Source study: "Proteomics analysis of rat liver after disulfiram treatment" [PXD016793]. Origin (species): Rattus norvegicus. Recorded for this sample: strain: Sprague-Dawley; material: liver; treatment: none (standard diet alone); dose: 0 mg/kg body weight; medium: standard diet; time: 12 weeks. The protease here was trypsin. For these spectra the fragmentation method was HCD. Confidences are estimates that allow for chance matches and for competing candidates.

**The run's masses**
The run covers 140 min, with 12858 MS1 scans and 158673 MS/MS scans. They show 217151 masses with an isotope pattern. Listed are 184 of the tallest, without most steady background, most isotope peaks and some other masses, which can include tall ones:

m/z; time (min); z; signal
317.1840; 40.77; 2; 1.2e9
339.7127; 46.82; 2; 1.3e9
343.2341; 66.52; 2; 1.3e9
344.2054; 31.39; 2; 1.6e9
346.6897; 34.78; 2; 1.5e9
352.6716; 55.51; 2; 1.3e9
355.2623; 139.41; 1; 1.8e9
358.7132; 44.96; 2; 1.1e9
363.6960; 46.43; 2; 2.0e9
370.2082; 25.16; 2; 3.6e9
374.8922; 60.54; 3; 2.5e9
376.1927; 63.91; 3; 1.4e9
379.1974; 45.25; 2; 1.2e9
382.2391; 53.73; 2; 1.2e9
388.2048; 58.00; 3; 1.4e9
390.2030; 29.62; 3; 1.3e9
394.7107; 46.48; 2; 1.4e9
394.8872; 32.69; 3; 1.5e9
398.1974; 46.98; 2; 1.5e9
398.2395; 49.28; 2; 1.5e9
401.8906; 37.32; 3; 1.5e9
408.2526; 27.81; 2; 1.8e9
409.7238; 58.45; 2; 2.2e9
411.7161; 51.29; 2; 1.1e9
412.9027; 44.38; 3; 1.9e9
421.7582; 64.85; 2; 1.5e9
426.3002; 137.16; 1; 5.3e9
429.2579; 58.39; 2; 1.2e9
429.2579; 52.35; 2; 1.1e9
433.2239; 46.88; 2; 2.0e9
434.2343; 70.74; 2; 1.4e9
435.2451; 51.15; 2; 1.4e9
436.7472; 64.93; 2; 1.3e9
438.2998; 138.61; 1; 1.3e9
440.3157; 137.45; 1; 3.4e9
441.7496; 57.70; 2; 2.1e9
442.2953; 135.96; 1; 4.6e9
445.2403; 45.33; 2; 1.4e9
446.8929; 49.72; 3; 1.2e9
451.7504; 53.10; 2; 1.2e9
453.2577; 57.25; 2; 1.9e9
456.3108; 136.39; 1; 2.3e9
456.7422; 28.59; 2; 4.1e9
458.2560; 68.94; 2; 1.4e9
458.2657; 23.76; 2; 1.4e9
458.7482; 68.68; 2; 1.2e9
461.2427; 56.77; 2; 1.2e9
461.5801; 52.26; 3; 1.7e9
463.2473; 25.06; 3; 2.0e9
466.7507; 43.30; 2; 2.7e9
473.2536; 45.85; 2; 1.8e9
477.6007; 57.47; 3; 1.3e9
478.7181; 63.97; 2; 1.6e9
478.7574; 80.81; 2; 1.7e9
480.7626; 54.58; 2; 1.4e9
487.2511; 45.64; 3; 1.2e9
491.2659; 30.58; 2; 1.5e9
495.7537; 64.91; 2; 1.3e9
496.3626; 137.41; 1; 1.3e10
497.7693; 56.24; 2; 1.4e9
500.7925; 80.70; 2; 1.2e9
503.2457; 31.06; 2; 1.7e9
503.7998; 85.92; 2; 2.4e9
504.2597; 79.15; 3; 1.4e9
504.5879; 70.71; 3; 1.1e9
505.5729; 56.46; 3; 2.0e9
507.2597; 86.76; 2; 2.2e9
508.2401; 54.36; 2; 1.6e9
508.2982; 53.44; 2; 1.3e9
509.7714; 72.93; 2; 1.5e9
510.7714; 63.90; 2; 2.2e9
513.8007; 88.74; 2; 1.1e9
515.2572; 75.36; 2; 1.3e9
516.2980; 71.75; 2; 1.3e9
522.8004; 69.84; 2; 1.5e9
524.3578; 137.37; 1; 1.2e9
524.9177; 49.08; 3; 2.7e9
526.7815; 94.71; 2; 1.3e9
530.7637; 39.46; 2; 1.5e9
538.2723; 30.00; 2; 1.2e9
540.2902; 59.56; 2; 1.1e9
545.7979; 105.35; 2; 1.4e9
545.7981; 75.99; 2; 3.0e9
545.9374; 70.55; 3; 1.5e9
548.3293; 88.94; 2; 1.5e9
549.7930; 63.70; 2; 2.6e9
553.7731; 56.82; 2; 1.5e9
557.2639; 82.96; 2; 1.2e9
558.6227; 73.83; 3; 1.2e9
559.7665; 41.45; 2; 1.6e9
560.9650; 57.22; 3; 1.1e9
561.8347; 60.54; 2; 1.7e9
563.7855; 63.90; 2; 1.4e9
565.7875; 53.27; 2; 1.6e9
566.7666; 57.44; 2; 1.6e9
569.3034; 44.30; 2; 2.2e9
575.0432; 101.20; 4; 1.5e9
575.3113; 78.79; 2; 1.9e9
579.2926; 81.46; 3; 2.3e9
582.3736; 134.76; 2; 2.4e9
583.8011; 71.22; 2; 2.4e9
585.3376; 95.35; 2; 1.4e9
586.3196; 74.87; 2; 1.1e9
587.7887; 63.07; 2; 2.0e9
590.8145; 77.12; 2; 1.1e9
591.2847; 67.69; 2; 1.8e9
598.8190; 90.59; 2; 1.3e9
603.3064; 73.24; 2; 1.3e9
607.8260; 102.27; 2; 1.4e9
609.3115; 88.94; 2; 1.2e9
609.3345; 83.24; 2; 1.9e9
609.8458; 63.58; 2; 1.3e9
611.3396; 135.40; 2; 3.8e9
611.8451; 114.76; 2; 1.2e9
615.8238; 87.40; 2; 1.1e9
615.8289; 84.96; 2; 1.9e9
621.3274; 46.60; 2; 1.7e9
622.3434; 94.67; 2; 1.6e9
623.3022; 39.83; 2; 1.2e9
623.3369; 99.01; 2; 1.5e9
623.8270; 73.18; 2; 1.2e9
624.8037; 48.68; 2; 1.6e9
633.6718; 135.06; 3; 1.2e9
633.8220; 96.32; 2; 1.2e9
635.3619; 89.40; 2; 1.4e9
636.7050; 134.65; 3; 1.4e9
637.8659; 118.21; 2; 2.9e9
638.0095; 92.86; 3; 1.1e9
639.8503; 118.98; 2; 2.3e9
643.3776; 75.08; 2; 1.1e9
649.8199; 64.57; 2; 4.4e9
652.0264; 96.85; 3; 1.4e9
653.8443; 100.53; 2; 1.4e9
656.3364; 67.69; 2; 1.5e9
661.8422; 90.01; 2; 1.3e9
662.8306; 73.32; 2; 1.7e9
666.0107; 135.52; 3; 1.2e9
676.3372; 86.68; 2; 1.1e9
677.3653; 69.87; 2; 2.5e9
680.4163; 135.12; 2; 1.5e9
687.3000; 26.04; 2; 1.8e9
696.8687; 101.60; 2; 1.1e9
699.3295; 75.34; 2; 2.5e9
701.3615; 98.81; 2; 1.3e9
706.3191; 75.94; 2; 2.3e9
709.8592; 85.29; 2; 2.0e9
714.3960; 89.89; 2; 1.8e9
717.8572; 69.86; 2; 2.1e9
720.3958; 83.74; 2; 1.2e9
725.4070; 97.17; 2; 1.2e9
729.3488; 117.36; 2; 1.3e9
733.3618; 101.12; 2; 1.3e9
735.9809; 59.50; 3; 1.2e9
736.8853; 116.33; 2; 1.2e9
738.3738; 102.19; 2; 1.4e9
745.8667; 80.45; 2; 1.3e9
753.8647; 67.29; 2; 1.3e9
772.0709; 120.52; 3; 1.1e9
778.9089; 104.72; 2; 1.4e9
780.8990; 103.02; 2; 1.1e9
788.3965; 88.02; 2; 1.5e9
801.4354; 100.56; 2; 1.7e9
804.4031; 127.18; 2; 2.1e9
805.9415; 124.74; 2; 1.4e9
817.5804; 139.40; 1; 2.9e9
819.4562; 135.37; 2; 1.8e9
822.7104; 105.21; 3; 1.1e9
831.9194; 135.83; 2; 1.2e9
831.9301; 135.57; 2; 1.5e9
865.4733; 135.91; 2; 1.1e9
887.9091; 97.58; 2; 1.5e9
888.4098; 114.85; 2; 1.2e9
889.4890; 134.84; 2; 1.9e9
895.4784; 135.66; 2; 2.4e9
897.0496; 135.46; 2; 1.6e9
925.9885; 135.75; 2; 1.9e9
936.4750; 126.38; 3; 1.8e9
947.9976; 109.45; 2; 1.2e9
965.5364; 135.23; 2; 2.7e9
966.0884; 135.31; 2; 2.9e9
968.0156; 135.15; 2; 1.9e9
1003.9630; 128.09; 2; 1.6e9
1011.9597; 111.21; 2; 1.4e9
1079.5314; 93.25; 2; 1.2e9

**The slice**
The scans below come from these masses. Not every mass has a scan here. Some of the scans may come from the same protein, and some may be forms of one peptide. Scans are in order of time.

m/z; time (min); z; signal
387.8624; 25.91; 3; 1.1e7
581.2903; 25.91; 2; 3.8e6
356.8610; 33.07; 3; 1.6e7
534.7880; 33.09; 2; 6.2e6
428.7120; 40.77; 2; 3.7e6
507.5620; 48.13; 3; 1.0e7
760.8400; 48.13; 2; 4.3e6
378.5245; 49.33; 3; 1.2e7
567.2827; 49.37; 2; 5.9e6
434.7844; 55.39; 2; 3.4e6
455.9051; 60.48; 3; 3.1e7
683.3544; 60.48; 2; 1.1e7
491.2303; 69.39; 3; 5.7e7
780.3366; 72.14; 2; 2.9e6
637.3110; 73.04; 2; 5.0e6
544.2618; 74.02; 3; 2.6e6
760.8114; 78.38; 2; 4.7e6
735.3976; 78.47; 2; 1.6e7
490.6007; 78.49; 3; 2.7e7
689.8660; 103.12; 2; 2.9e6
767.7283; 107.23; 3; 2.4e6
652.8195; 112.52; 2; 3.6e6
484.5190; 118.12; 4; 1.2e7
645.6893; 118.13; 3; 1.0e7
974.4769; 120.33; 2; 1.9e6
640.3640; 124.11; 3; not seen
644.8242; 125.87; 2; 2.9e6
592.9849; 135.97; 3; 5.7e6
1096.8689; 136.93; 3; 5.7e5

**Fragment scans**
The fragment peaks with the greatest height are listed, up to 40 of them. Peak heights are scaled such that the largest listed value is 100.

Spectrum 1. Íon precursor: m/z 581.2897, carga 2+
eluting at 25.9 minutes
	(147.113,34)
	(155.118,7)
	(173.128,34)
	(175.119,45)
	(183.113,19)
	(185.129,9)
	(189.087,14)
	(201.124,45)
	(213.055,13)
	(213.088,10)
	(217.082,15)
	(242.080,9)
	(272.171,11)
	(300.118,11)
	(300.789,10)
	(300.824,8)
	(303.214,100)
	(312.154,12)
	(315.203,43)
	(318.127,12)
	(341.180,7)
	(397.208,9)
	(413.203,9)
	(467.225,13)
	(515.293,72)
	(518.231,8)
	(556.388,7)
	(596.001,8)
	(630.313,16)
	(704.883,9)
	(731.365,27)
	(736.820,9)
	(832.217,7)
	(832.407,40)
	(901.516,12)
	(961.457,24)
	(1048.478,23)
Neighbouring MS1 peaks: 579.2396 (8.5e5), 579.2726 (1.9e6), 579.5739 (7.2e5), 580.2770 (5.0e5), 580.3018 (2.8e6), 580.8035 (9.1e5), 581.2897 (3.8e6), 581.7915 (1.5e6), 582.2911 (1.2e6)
Fragment ions:
303.21 y2
515.29 y4
175.12 y1
201.12 b2
832.41 y7
173.13 a2
731.37 y6
961.46 y8
1048.48 y9
183.11 b2-H2O
630.31 y5
217.08 SE internal
189.09 SE-CO internal
318.13 SET internal
312.15 b3-H2O
300.12 SET-H2O internal
213.09 DP internal
413.20 b4-H2O
341.18 PDK internal
Candidates:
#1 LSETTDPDKR: 99%

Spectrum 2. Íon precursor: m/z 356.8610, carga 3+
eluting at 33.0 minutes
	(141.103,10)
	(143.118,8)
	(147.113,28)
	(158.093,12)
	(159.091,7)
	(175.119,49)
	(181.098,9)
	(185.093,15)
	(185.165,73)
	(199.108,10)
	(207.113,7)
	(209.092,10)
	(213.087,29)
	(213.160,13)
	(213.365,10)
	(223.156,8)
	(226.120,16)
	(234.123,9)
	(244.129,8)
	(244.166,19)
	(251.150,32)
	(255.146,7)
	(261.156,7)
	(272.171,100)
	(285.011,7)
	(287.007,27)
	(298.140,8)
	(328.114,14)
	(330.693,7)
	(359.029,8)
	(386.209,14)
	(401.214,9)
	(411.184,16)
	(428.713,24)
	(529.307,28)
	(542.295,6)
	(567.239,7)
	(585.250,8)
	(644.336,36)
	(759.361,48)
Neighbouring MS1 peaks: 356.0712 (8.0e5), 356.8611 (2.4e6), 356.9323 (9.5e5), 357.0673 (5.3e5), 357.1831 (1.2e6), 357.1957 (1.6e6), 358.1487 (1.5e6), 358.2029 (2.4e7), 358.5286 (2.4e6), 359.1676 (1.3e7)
Fragment ions:
272.17 y2
185.17 a2
175.12 y1
759.36 y6
644.34 y5
213.09 PD internal
529.31 y4
428.71 y7++
185.09 PD-CO internal
328.11 PDD internal
213.16 b2
158.09 y1-NH3
401.21 y3
244.13 DK internal
585.25 PDDKE internal
255.15 y2-NH3
Candidates:
#1 VLPDDKEPR: 99%

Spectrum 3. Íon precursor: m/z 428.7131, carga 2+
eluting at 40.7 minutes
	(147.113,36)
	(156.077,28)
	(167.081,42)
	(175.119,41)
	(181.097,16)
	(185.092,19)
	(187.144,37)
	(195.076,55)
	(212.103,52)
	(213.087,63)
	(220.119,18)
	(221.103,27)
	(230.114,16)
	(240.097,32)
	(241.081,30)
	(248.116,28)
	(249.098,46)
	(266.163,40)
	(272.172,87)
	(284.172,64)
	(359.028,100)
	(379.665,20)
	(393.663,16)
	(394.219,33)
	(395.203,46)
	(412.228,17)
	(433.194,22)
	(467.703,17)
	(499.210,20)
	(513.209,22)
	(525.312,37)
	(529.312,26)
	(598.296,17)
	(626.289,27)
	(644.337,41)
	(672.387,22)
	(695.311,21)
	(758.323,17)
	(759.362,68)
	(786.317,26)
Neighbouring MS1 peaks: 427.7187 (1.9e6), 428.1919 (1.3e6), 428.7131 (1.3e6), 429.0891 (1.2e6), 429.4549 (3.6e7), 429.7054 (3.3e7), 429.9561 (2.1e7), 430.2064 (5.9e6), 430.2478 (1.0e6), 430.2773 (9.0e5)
Compared with scan 2, this peptide measures about 212.15 Da lighter. Shared peaks include scan 2's y1, y2, y4, y5 and y6.
Fragment ions:
272.17 y2
759.36 y6
213.09 b2
195.08 b2-H2O
175.12 y1
644.34 y5
529.31 y4
185.09 a2
Candidates:
#1 PDDKEPR: 99%

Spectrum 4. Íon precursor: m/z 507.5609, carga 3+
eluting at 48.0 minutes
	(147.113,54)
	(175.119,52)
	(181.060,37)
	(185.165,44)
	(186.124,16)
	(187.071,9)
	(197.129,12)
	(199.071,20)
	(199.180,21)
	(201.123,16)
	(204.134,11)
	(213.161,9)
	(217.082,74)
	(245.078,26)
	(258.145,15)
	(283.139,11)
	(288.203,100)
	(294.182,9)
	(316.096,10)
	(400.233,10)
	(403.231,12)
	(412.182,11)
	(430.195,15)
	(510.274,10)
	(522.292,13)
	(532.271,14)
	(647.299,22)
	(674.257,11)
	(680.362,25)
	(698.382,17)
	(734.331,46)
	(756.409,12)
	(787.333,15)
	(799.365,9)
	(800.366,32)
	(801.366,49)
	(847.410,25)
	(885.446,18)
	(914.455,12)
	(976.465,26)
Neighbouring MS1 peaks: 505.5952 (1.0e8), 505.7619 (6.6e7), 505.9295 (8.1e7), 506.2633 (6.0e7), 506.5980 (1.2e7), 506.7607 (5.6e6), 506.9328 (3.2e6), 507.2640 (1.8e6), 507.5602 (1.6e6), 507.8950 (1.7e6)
Fragment ions:
288.20 y2
217.08 a2
175.12 y1
734.33 y6
245.08 b2
976.47 y8
847.41 y7
647.30 y5
201.12 LS internal
186.12 GK internal
787.33 b7
258.15 KE internal
430.20 EDGK internal
532.27 y4
403.23 y3
674.26 b6
Candidates:
#1 DEDGKELSDEDIR: 99%

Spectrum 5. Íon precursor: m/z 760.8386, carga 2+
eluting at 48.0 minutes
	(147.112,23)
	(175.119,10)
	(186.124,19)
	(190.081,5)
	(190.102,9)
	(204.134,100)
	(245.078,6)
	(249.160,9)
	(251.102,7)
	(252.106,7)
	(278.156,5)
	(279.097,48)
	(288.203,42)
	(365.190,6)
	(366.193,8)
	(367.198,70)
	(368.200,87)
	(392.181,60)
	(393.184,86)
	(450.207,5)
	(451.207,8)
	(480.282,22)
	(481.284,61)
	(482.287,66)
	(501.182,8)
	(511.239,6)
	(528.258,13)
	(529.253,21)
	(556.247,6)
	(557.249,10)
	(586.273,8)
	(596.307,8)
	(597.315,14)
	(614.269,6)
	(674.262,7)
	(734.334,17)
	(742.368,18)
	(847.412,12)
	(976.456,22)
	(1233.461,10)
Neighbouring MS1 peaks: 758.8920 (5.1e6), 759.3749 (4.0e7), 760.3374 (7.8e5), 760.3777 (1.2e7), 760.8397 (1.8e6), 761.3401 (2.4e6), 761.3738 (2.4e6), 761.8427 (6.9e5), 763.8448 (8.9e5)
The same neutral mass as scan 4, at another charge and at about the same time. The peaks in common include scan 4's b2, b6, y1, y2, y6, y7 and y8.
Fragment ions:
288.20 y2
976.46 y8
734.33 y6
847.41 y7
175.12 y1
1233.46 b11
674.26 b6
245.08 b2
Candidates:
#1 DEDGKELSDEDIR: 90%

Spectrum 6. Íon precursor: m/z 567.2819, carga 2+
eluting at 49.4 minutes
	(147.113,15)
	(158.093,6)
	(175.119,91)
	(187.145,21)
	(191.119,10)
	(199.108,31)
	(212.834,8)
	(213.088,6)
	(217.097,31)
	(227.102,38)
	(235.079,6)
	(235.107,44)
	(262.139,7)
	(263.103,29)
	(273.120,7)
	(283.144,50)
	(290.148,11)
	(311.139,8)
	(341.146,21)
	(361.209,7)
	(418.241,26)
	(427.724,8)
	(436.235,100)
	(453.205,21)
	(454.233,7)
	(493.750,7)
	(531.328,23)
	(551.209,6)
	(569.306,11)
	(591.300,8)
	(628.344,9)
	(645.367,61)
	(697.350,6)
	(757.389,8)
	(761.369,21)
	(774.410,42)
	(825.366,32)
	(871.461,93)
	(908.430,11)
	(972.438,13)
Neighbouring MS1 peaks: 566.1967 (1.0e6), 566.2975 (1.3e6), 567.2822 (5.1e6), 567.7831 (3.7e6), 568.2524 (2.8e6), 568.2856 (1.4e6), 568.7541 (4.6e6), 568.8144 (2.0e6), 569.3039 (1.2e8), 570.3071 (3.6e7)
Fragment ions:
436.24 y7++
871.46 y7
175.12 y1
645.37 y5
235.11 a2
774.41 y6
227.10 PE internal
199.11 PE-CO internal
263.10 b2
418.24 y3
531.33 y4
341.15 PEN internal
290.15 y2
628.34 y5-NH3
757.39 y6-NH3
427.72 y7-NH3++
273.12 y2-NH3
454.23 PENI internal
493.75 y8++
158.09 y1-NH3
697.35 PENIKD internal
213.09 DP internal
Candidates:
#1 FDPENIKDR: 99%
Further peaks fit a co-eluting peptide: YFSM(ox)TEVDK [z=2] - y1 147.11, y2 262.14, b2 311.14, y3 361.21, y5 591.30, y7 825.37, y8 972.44

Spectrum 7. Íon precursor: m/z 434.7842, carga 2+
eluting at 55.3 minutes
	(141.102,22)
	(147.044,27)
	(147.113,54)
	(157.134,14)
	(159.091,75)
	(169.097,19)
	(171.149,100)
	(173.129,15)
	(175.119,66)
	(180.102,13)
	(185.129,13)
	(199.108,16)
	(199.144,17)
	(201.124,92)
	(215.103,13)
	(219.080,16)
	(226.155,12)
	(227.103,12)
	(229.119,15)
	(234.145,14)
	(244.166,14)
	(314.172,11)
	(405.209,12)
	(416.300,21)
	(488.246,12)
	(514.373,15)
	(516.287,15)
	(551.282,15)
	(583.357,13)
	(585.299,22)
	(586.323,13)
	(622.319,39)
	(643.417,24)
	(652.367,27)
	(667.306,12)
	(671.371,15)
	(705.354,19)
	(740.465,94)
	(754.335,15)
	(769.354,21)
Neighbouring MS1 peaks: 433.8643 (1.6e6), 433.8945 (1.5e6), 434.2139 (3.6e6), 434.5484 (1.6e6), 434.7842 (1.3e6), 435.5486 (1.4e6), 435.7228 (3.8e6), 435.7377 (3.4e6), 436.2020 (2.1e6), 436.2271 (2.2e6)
Fragment ions:
740.47 y6
175.12 y1
643.42 y5
514.37 y4
226.16 b2
Candidates:
#1 KPELILR: 70%
#2 KPEIILR: 25%
Leucine and isoleucine cannot be told apart here.

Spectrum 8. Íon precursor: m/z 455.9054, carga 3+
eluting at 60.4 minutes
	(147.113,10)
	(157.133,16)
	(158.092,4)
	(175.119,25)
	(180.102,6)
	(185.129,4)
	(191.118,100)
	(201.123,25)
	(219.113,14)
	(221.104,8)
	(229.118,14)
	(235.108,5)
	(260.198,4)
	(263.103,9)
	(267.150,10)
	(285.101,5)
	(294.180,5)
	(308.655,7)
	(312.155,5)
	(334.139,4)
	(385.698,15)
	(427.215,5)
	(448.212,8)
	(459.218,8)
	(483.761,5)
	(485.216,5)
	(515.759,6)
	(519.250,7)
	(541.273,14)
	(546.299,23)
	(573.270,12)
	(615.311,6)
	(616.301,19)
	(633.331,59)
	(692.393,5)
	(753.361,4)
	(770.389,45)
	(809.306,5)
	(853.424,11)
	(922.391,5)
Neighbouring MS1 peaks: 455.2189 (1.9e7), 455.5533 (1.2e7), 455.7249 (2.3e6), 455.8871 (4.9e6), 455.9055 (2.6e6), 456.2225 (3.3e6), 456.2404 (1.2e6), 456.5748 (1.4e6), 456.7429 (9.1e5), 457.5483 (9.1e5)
Fragment ions:
157.13 a2
147.11 y1
185.13 b2
260.20 y2
Candidates:
#1 ALPSQHEDDILK: 90%
Further peaks fit a co-eluting peptide: AFDLM(ox)HSGNSIR [z=3] - y1 175.12, b2 219.11, b3 334.14, y5 546.30, y6 633.33, y7 770.39

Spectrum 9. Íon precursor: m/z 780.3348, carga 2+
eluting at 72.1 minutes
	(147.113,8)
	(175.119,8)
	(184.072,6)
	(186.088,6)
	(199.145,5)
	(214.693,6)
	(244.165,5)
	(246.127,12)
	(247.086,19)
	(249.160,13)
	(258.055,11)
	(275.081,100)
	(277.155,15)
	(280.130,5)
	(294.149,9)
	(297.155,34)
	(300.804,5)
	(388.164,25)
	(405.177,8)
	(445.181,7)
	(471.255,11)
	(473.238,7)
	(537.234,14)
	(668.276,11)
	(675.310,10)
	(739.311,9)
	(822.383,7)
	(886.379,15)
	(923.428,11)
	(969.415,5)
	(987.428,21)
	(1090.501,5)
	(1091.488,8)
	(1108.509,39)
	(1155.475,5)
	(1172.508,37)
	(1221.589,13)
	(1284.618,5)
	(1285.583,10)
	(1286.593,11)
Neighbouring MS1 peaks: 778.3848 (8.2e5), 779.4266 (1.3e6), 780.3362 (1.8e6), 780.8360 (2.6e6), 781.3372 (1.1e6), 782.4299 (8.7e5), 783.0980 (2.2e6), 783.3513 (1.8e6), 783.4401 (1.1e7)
Fragment ions:
275.08 b2
1108.51 y10-CH4SO
1172.51 y10
388.16 b3
987.43 y8
247.09 a2
886.38 y7
537.23 y4
1221.59 y11-CH4SO
258.06 b2-NH3
1286.59 y11 13C
668.28 y5
923.43 y8-CH4SO
1285.58 y11
675.31 y6-CH4SO
294.15 y2
739.31 y6
405.18 y3-H2O
147.11 y1
822.38 y7-CH4SO
473.24 y4-CH4SO
186.09 GQ internal
1155.48 y10-NH3
969.42 y8-H2O
Candidates:
#1 NC(cam)IGQTFAMNEM(ox)K: 99%

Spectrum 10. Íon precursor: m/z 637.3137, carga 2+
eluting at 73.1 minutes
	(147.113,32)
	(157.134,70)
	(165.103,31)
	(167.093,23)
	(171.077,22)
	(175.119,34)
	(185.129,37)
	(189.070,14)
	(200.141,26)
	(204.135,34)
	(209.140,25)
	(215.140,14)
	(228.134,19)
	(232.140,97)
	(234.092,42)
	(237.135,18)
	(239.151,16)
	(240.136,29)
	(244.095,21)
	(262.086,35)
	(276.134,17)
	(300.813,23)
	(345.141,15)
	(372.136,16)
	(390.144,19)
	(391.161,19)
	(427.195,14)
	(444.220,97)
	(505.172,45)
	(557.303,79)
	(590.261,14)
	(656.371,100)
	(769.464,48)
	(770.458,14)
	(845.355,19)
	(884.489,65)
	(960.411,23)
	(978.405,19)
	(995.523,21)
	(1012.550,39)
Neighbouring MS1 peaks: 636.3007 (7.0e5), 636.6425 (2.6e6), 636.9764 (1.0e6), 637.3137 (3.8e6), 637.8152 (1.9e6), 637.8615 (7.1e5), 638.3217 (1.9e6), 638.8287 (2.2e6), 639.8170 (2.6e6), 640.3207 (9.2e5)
Fragment ions:
656.37 y6
444.22 y4
232.14 y2
557.30 y5
884.49 y8
769.46 y7
505.17 b4
234.09 a2
1012.55 y9
262.09 b2
175.12 y1
244.10 QD internal
995.52 y9-NH3
390.14 b3
372.14 b3-H2O
345.14 TQD internal
427.20 y4-NH3
Candidates:
#1 C(cam)TQDIVLPDGR: 99%

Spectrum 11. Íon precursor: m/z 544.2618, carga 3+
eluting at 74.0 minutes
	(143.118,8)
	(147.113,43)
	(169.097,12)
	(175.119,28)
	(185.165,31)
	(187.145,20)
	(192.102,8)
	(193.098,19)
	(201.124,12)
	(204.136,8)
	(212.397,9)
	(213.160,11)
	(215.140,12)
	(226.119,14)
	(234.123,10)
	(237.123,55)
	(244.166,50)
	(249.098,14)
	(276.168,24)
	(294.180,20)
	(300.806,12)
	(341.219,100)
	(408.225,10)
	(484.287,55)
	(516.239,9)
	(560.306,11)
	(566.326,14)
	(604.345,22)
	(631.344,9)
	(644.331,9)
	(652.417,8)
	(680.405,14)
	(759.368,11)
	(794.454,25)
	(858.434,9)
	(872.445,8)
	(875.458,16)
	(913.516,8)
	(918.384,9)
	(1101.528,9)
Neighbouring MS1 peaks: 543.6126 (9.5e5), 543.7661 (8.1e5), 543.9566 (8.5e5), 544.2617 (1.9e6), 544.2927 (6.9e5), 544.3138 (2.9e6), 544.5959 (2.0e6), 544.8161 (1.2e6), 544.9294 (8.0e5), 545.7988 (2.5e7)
Fragment ions:
341.22 y3
237.12 a2
244.17 y2
147.11 y1
566.33 y5
1101.53 y9
918.38 b7
Candidates:
#1 TYQHLC(cam)DFPQPPK: 99%

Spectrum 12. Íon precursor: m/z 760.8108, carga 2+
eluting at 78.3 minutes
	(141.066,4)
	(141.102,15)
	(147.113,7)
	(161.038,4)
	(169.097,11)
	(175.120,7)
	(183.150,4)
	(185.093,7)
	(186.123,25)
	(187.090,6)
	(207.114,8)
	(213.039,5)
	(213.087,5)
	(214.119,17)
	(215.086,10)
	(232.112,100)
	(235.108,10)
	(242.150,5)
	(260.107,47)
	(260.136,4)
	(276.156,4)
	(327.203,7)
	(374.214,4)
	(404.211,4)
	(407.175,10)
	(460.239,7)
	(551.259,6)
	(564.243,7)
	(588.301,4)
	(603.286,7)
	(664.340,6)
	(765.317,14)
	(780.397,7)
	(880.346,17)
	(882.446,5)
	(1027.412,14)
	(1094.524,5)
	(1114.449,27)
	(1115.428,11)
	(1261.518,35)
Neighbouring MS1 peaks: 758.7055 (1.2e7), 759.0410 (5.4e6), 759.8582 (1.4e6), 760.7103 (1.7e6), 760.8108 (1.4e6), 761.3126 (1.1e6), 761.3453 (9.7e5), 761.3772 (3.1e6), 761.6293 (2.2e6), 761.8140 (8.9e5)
Fragment ions:
232.11 a2
260.11 b2
1261.52 y10
1114.45 y9
880.35 y7
1027.41 y8
765.32 y6
235.11 FS internal
407.18 b3
207.11 FS-CO internal
564.24 y4
147.11 y1
276.16 y2
404.21 y3
Candidates:
#1 C(cam)VFSFDSNC(cam)QEK: 99%
Further peaks fit a co-eluting peptide: GGAEVHIFAPDVPQM(ox)HVIDHTKGEPSEK [z=4] - y4 460.24, b6 551.26, b7 664.34, b9 882.45, b11 1094.52

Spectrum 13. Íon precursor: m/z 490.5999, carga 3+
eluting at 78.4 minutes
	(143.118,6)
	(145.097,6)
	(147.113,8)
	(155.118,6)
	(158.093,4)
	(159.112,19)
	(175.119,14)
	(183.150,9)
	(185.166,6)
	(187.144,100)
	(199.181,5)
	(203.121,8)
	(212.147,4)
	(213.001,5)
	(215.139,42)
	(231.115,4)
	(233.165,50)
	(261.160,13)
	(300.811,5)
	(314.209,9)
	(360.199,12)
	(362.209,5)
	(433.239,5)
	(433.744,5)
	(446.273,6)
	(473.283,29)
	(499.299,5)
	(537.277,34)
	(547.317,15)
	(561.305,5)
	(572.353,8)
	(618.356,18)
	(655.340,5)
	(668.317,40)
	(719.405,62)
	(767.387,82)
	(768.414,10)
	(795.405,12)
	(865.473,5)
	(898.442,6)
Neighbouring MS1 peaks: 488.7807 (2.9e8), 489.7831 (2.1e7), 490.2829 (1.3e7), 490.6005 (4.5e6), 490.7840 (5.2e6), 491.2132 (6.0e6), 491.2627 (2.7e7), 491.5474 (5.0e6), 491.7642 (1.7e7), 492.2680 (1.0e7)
Fragment ions:
473.28 y4
175.12 y1
360.20 y3
572.35 y5
898.44 b8
185.17 a2
158.09 y1-NH3
Candidates:
#1 LVHNFTDAVIQGR: 90%
Further peaks fit a co-eluting peptide: FLTATSLAR [z=2] - b2 261.16, b3 362.21, y4 446.27, y5 547.32, y6 618.36, y7 719.41

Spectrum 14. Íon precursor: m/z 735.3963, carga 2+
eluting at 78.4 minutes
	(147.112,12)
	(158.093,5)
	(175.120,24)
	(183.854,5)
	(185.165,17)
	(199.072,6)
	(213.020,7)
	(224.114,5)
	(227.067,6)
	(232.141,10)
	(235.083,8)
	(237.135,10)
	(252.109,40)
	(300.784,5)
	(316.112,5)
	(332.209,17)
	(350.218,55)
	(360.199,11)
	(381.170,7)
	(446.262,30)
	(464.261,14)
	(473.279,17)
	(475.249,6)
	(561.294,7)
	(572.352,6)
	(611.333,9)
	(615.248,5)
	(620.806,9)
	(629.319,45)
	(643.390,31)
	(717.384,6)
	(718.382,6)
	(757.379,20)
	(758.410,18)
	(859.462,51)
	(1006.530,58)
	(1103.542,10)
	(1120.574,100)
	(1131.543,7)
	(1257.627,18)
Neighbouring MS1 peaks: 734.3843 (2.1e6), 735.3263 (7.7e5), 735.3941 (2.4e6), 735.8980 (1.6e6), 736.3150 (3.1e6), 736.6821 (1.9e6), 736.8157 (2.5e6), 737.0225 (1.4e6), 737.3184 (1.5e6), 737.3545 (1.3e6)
Same neutral mass as scan 13, at another charge and at about the same time. Recurring here: scan 13's y1, y3, y4 and y5.
Fragment ions:
1120.57 y10
1006.53 y9
350.22 b3
859.46 y8
629.32 y11++
252.11 HN internal
643.39 y6
175.12 y1
758.41 y7
1257.63 y11
473.28 y4
332.21 b3-H2O
185.17 a2
464.26 b4
360.20 y3
237.14 VH internal
232.14 y2
1103.54 y10-NH3
620.81 y11-NH3++
611.33 b5
572.35 y5
158.09 y1-NH3
224.11 HN-CO internal
Candidates:
#1 LVHNFTDAVIQGR: 99%

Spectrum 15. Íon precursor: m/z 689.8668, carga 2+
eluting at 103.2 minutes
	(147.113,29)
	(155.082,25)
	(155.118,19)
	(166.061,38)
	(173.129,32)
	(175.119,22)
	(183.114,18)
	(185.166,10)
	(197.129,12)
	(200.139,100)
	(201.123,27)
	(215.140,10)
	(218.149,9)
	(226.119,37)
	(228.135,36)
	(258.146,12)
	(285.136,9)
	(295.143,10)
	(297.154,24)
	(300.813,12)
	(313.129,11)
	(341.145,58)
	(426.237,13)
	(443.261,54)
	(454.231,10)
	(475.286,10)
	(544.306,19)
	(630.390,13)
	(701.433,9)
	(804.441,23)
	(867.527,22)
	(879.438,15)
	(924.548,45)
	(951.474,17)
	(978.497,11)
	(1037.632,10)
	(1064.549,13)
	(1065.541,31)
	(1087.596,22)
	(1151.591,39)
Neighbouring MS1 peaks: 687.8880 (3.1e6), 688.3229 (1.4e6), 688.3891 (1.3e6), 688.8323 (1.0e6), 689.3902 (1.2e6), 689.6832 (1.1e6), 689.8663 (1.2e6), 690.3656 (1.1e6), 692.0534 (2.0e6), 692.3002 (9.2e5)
Fragment ions:
200.14 a2
1151.59 y10
228.14 b2
147.11 y1
297.15 b3-H2O
804.44 y7
1087.60 y10-CH4SO
951.47 y8
1064.55 y9
258.15 y2-NH3
475.29 y4
Candidates:
#1 NISLM(ox)TLDSLQK: 99%

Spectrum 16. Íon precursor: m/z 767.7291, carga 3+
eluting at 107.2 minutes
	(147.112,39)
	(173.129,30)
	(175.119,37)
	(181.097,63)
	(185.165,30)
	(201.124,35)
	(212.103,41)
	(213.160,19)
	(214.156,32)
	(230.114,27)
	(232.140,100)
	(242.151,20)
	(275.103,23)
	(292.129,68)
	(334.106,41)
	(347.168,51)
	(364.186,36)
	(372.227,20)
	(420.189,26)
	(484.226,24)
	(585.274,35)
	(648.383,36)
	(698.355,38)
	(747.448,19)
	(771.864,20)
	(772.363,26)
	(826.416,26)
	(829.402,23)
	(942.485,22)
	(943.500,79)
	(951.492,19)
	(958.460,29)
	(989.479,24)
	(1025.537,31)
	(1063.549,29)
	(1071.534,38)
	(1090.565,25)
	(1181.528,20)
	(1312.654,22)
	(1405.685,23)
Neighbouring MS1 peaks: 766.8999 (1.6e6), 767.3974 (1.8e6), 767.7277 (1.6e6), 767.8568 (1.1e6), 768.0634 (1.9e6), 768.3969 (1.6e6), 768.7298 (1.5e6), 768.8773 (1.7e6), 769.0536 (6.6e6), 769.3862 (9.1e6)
Fragment ions:
232.14 y2
292.13 b2
347.17 y3
698.36 y6
175.12 y1
364.19 SLY internal
585.27 y5
772.36 y13++ 13C
420.19 b3
826.42 y7
989.48 y8
484.23 y4
275.10 b2-NH3
771.86 y13++
Candidates:
#1 YQQLLLHTDSLYQLTHN(deam)GR: 99%

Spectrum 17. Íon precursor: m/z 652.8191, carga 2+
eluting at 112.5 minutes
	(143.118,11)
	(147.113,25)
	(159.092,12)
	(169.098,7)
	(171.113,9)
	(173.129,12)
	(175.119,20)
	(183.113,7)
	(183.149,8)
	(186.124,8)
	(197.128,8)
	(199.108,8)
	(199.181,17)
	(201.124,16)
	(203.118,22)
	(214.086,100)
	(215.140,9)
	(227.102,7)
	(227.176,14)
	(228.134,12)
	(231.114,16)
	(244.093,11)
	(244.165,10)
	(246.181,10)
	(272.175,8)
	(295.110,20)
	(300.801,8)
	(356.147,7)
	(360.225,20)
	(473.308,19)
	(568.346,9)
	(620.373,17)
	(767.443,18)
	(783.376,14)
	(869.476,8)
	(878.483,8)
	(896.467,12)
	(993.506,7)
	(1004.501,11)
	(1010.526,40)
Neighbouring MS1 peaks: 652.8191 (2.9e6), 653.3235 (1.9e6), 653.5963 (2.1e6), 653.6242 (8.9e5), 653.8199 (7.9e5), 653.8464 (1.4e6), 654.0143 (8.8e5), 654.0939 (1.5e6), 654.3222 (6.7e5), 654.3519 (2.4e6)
Fragment ions:
1010.53 y8
147.11 y1
295.11 b2
360.23 y3
473.31 y4
767.44 y6
620.37 y5
231.11 b2-CH4SO
246.18 y2
878.48 y7-H2O
993.51 y8-NH3
Candidates:
#1 FM(ox)NEFFLNVK: 99%

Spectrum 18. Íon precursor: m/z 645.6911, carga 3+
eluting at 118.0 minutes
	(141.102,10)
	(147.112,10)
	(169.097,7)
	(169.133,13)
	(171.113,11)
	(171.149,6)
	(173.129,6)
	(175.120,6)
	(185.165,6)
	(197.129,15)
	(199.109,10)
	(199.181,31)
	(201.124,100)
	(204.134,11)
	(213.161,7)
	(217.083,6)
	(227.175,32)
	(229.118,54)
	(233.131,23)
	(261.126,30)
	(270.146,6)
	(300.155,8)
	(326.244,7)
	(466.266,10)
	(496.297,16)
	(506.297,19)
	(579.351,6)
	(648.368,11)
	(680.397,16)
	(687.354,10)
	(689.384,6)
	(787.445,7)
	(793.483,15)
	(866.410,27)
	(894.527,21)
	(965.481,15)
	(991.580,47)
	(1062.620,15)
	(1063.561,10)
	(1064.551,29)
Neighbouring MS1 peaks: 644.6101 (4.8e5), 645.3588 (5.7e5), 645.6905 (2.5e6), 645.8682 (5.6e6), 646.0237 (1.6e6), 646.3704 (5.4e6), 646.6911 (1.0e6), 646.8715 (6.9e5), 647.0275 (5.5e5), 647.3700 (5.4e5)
Fragment ions:
261.13 b2
233.13 a2
506.30 y4
197.13 b2-CH4SO
147.11 y1
787.45 y13++
Candidates:
#1 M(ox)LTPAFHFNILKPYVK: 90%
Further peaks fit a co-eluting peptide: DIAPTLTLYVGK [z=2] - y2 204.13, b2 229.12, b3 300.16, y4 466.27, y5 579.35, y6 680.40, y7 793.48, y8 894.53, y9 991.58, y10 1062.62

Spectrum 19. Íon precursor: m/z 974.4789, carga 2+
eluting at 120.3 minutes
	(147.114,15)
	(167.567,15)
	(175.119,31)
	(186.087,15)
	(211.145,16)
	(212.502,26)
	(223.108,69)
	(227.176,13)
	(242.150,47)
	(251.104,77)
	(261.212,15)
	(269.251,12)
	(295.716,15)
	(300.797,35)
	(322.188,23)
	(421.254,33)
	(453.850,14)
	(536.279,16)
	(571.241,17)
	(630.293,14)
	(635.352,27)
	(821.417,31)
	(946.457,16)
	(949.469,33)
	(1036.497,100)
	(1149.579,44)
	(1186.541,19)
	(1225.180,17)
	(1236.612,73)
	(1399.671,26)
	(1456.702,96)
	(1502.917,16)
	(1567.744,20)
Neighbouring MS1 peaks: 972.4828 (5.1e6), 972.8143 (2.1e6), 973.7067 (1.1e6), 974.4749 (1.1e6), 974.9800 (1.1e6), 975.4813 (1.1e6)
Fragment ions:
1036.50 y9
1456.70 y13
251.10 b2
1236.61 y11
223.11 a2
242.15 IQ internal
1149.58 y10
421.25 y3
949.47 y8
175.12 y1
821.42 y7
635.35 y5
1399.67 y12
322.19 y2
1567.74 y14-NH3
536.28 y4
186.09 QG internal
Candidates:
#1 SYIQGYSLSQADVDVFR: 99%

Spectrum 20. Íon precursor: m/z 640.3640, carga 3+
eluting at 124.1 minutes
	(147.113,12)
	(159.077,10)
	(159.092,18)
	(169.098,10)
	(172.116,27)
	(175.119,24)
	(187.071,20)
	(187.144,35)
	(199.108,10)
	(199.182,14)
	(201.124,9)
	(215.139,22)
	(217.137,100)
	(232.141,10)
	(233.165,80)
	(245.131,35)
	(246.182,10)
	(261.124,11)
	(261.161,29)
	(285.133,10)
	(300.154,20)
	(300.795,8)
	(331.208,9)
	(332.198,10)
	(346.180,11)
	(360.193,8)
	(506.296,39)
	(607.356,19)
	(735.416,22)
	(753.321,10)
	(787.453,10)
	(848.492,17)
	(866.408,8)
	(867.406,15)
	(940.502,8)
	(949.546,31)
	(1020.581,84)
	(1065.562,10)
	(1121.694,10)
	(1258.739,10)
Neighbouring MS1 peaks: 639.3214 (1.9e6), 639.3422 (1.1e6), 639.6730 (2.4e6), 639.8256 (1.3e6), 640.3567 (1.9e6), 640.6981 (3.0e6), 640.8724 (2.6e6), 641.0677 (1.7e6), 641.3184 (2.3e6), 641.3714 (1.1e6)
Against scan 18, the neutral mass is about 15.98 Da lighter. Shared peaks include scan 18's y1, y4 and y13++.
Fragment ions:
217.14 a2
506.30 y4
245.13 b2
147.11 y1
346.18 b3
246.18 y2
787.45 y13++
1258.74 y10
360.19 PYV internal
Candidates:
#1 MLTPAFHFNILKPYVK: 90%

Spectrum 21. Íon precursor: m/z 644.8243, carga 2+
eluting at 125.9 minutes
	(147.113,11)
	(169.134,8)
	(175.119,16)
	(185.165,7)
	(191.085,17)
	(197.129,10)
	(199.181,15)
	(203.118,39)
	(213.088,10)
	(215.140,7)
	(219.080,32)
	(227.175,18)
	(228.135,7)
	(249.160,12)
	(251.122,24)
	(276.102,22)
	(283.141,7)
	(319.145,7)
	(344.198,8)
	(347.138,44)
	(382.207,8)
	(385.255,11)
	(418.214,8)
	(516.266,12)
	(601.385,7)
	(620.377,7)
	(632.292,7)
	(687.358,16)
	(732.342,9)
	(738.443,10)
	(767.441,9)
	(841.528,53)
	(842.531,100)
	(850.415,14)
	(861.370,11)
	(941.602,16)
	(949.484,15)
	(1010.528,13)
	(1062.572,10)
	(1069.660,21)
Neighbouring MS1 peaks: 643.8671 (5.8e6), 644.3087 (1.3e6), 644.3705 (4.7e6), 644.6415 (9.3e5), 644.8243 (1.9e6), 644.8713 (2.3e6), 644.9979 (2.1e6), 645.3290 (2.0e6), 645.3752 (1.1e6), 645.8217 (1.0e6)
Relative to scan 17, the neutral mass is about 15.99 Da lighter. Shared peaks include scan 17's y1, y5, y6 and y8.
Fragment ions:
251.12 a2
1010.53 y8
147.11 y1
767.44 y6
620.38 y5
Candidates:
#1 FMNEFFLNVK: 90%
Further peaks fit a co-eluting peptide: M(ox)AGAVPVFIPLR [z=2] - y1 175.12, b2 219.08, b3 276.10, b4 347.14, y3 385.26, y7 841.53

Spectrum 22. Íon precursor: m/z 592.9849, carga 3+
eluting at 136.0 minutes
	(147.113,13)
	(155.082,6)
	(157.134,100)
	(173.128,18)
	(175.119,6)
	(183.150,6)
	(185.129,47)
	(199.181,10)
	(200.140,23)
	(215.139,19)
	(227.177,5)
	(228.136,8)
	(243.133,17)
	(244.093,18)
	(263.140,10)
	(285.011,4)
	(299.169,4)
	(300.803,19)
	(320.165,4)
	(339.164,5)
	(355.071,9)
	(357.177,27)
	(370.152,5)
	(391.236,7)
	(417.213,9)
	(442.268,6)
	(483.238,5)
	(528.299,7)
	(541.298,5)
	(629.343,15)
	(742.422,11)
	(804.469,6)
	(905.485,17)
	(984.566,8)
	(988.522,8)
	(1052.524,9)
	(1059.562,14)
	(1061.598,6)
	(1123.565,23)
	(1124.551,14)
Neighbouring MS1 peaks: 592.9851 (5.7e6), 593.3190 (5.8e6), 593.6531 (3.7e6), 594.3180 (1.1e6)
Fragment ions:
157.13 a2
185.13 b2
357.18 LEN internal
200.14 NI-CO internal
1123.57 y9
215.14 LT internal
244.09 EN internal
905.49 y7
243.13 LE internal
629.34 y5
1059.56 y9-CH4SO
147.11 y1
742.42 y6
199.18 LL-CO internal
1052.52 y8
228.14 NI internal
988.52 y8-CH4SO
528.30 y4
391.24 y3
483.24 LTHM internal
370.15 THM internal
339.16 LEN-H2O internal
541.30 b5
227.18 LL internal
299.17 NIA internal
Candidates:
#1 ALLENIAM(ox)YLTHMLK: 99%

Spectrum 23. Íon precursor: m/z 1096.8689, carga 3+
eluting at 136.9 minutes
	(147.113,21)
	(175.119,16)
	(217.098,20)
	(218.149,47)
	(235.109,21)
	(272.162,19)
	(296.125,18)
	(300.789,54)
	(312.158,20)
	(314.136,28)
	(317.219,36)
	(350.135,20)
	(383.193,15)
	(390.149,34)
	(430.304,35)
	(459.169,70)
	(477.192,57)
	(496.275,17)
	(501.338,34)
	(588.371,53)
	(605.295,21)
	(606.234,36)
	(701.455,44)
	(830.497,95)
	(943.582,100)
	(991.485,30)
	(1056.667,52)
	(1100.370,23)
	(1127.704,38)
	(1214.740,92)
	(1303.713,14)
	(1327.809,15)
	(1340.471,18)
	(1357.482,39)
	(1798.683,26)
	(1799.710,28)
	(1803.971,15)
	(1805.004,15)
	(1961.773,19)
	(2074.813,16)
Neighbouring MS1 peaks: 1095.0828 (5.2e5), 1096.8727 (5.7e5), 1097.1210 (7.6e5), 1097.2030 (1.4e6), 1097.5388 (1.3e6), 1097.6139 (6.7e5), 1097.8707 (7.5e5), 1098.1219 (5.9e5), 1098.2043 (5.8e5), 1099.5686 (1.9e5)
Fragment ions:
943.58 y9
830.50 y8
1214.74 y12
459.17 b4-H2O
588.37 y6
1056.67 y10
218.15 y2
701.46 y7
1357.48 b11
1127.70 y11
317.22 y3
606.23 b5-H2O
430.30 y4
501.34 y5
390.15 b3
314.14 PSE internal
1798.68 b15
1100.37 b9
147.11 y1
235.11 FS internal
217.10 FS-H2O internal
350.14 SFD internal
272.16 ISA internal
1961.77 b16
1340.47 b11-NH3
296.13 PSE-H2O internal
1327.81 y13
Candidates:
#1 C(pyrocam)VFSFDSNC(cam)QEKPSEYISAILELSALVAK: 70%

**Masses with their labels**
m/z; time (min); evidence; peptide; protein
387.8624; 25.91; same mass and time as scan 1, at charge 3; LSETTDPDKR; Cars1
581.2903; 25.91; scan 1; LSETTDPDKR; Cars1
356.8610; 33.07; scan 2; VLPDDKEPR; Cyp4f4 (or a close relative)
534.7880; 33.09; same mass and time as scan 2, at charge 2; VLPDDKEPR; Cyp4f4 (or a close relative)
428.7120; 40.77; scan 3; PDDKEPR; Cyp4f4 (or a close relative)
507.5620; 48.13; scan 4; DEDGKELSDEDIR; Cyp4f4 (or a close relative)
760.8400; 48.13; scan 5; DEDGKELSDEDIR; Cyp4f4 (or a close relative)
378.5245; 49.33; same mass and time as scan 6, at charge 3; FDPENIKDR; Cyp4f4
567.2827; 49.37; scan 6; FDPENIKDR; Cyp4f4
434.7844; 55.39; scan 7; KPELILR (I or L uncertain); Cyp4f4 (or a close relative)
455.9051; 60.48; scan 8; ALPSQHEDDILK; Cyp4f4
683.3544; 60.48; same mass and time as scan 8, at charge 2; ALPSQHEDDILK; Cyp4f4
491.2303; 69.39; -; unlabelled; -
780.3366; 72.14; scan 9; NC(cam)IGQTFAMNEM(ox)K; Cyp4f4 (or a close relative)
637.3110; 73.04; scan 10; C(cam)TQDIVLPDGR; Cyp4f4 (or a close relative)
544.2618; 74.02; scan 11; TYQHLC(cam)DFPQPPK; Cyp4f4
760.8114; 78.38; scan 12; C(cam)VFSFDSNC(cam)QEK; Cyp4f4 (or a close relative)
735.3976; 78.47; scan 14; LVHNFTDAVIQGR; Cyp4f4
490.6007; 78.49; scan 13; LVHNFTDAVIQGR; Cyp4f4
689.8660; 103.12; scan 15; NISLM(ox)TLDSLQK; Cyp4f4 (or a close relative)
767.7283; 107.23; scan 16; YQQLLLHTDSLYQLTHN(deam)GR; Cyp4f4
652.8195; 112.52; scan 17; FM(ox)NEFFLNVK; Cars1
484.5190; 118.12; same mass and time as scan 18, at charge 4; M(ox)LTPAFHFNILKPYVK; Cyp4f4 (or a close relative)
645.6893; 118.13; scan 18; M(ox)LTPAFHFNILKPYVK; Cyp4f4 (or a close relative)
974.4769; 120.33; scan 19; SYIQGYSLSQADVDVFR; Cars1
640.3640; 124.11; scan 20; MLTPAFHFNILKPYVK; Cyp4f4 (or a close relative)
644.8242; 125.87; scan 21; FMNEFFLNVK; Cars1
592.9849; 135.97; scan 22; ALLENIAM(ox)YLTHMLK; Cars1
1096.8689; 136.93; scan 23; C(pyrocam)VFSFDSNC(cam)QEKPSEYISAILELSALVAK (uncertain); Cyp4f4, if the peptide is right

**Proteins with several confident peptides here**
- Scans 1, 17, 19, 21 and 22: 4 peptides of Cysteine--tRNA ligase, cytoplasmic (Cars1, A6HYC6). These scans cover residues 36-52, 223-232, 541-550 and 625-639 of its 831 residues.
- Scans 2, 3, 4, 5, 6, 7, 8, 9, 10, 11, 12, 13, 14, 15, 16, 18 and 20: 14 peptides of Cytochrome P450 4F4 (Cyp4f4, P51869). These scans cover residues 44-56, 150-165, 194-217, 236-254, 262-274, 277-288, 307-319, 402-412, 445-453, 467-479, 491-499 and 501-507 of its 522 residues. 9 of the peptides could also come from a close relative. Scan 23 may belong here too.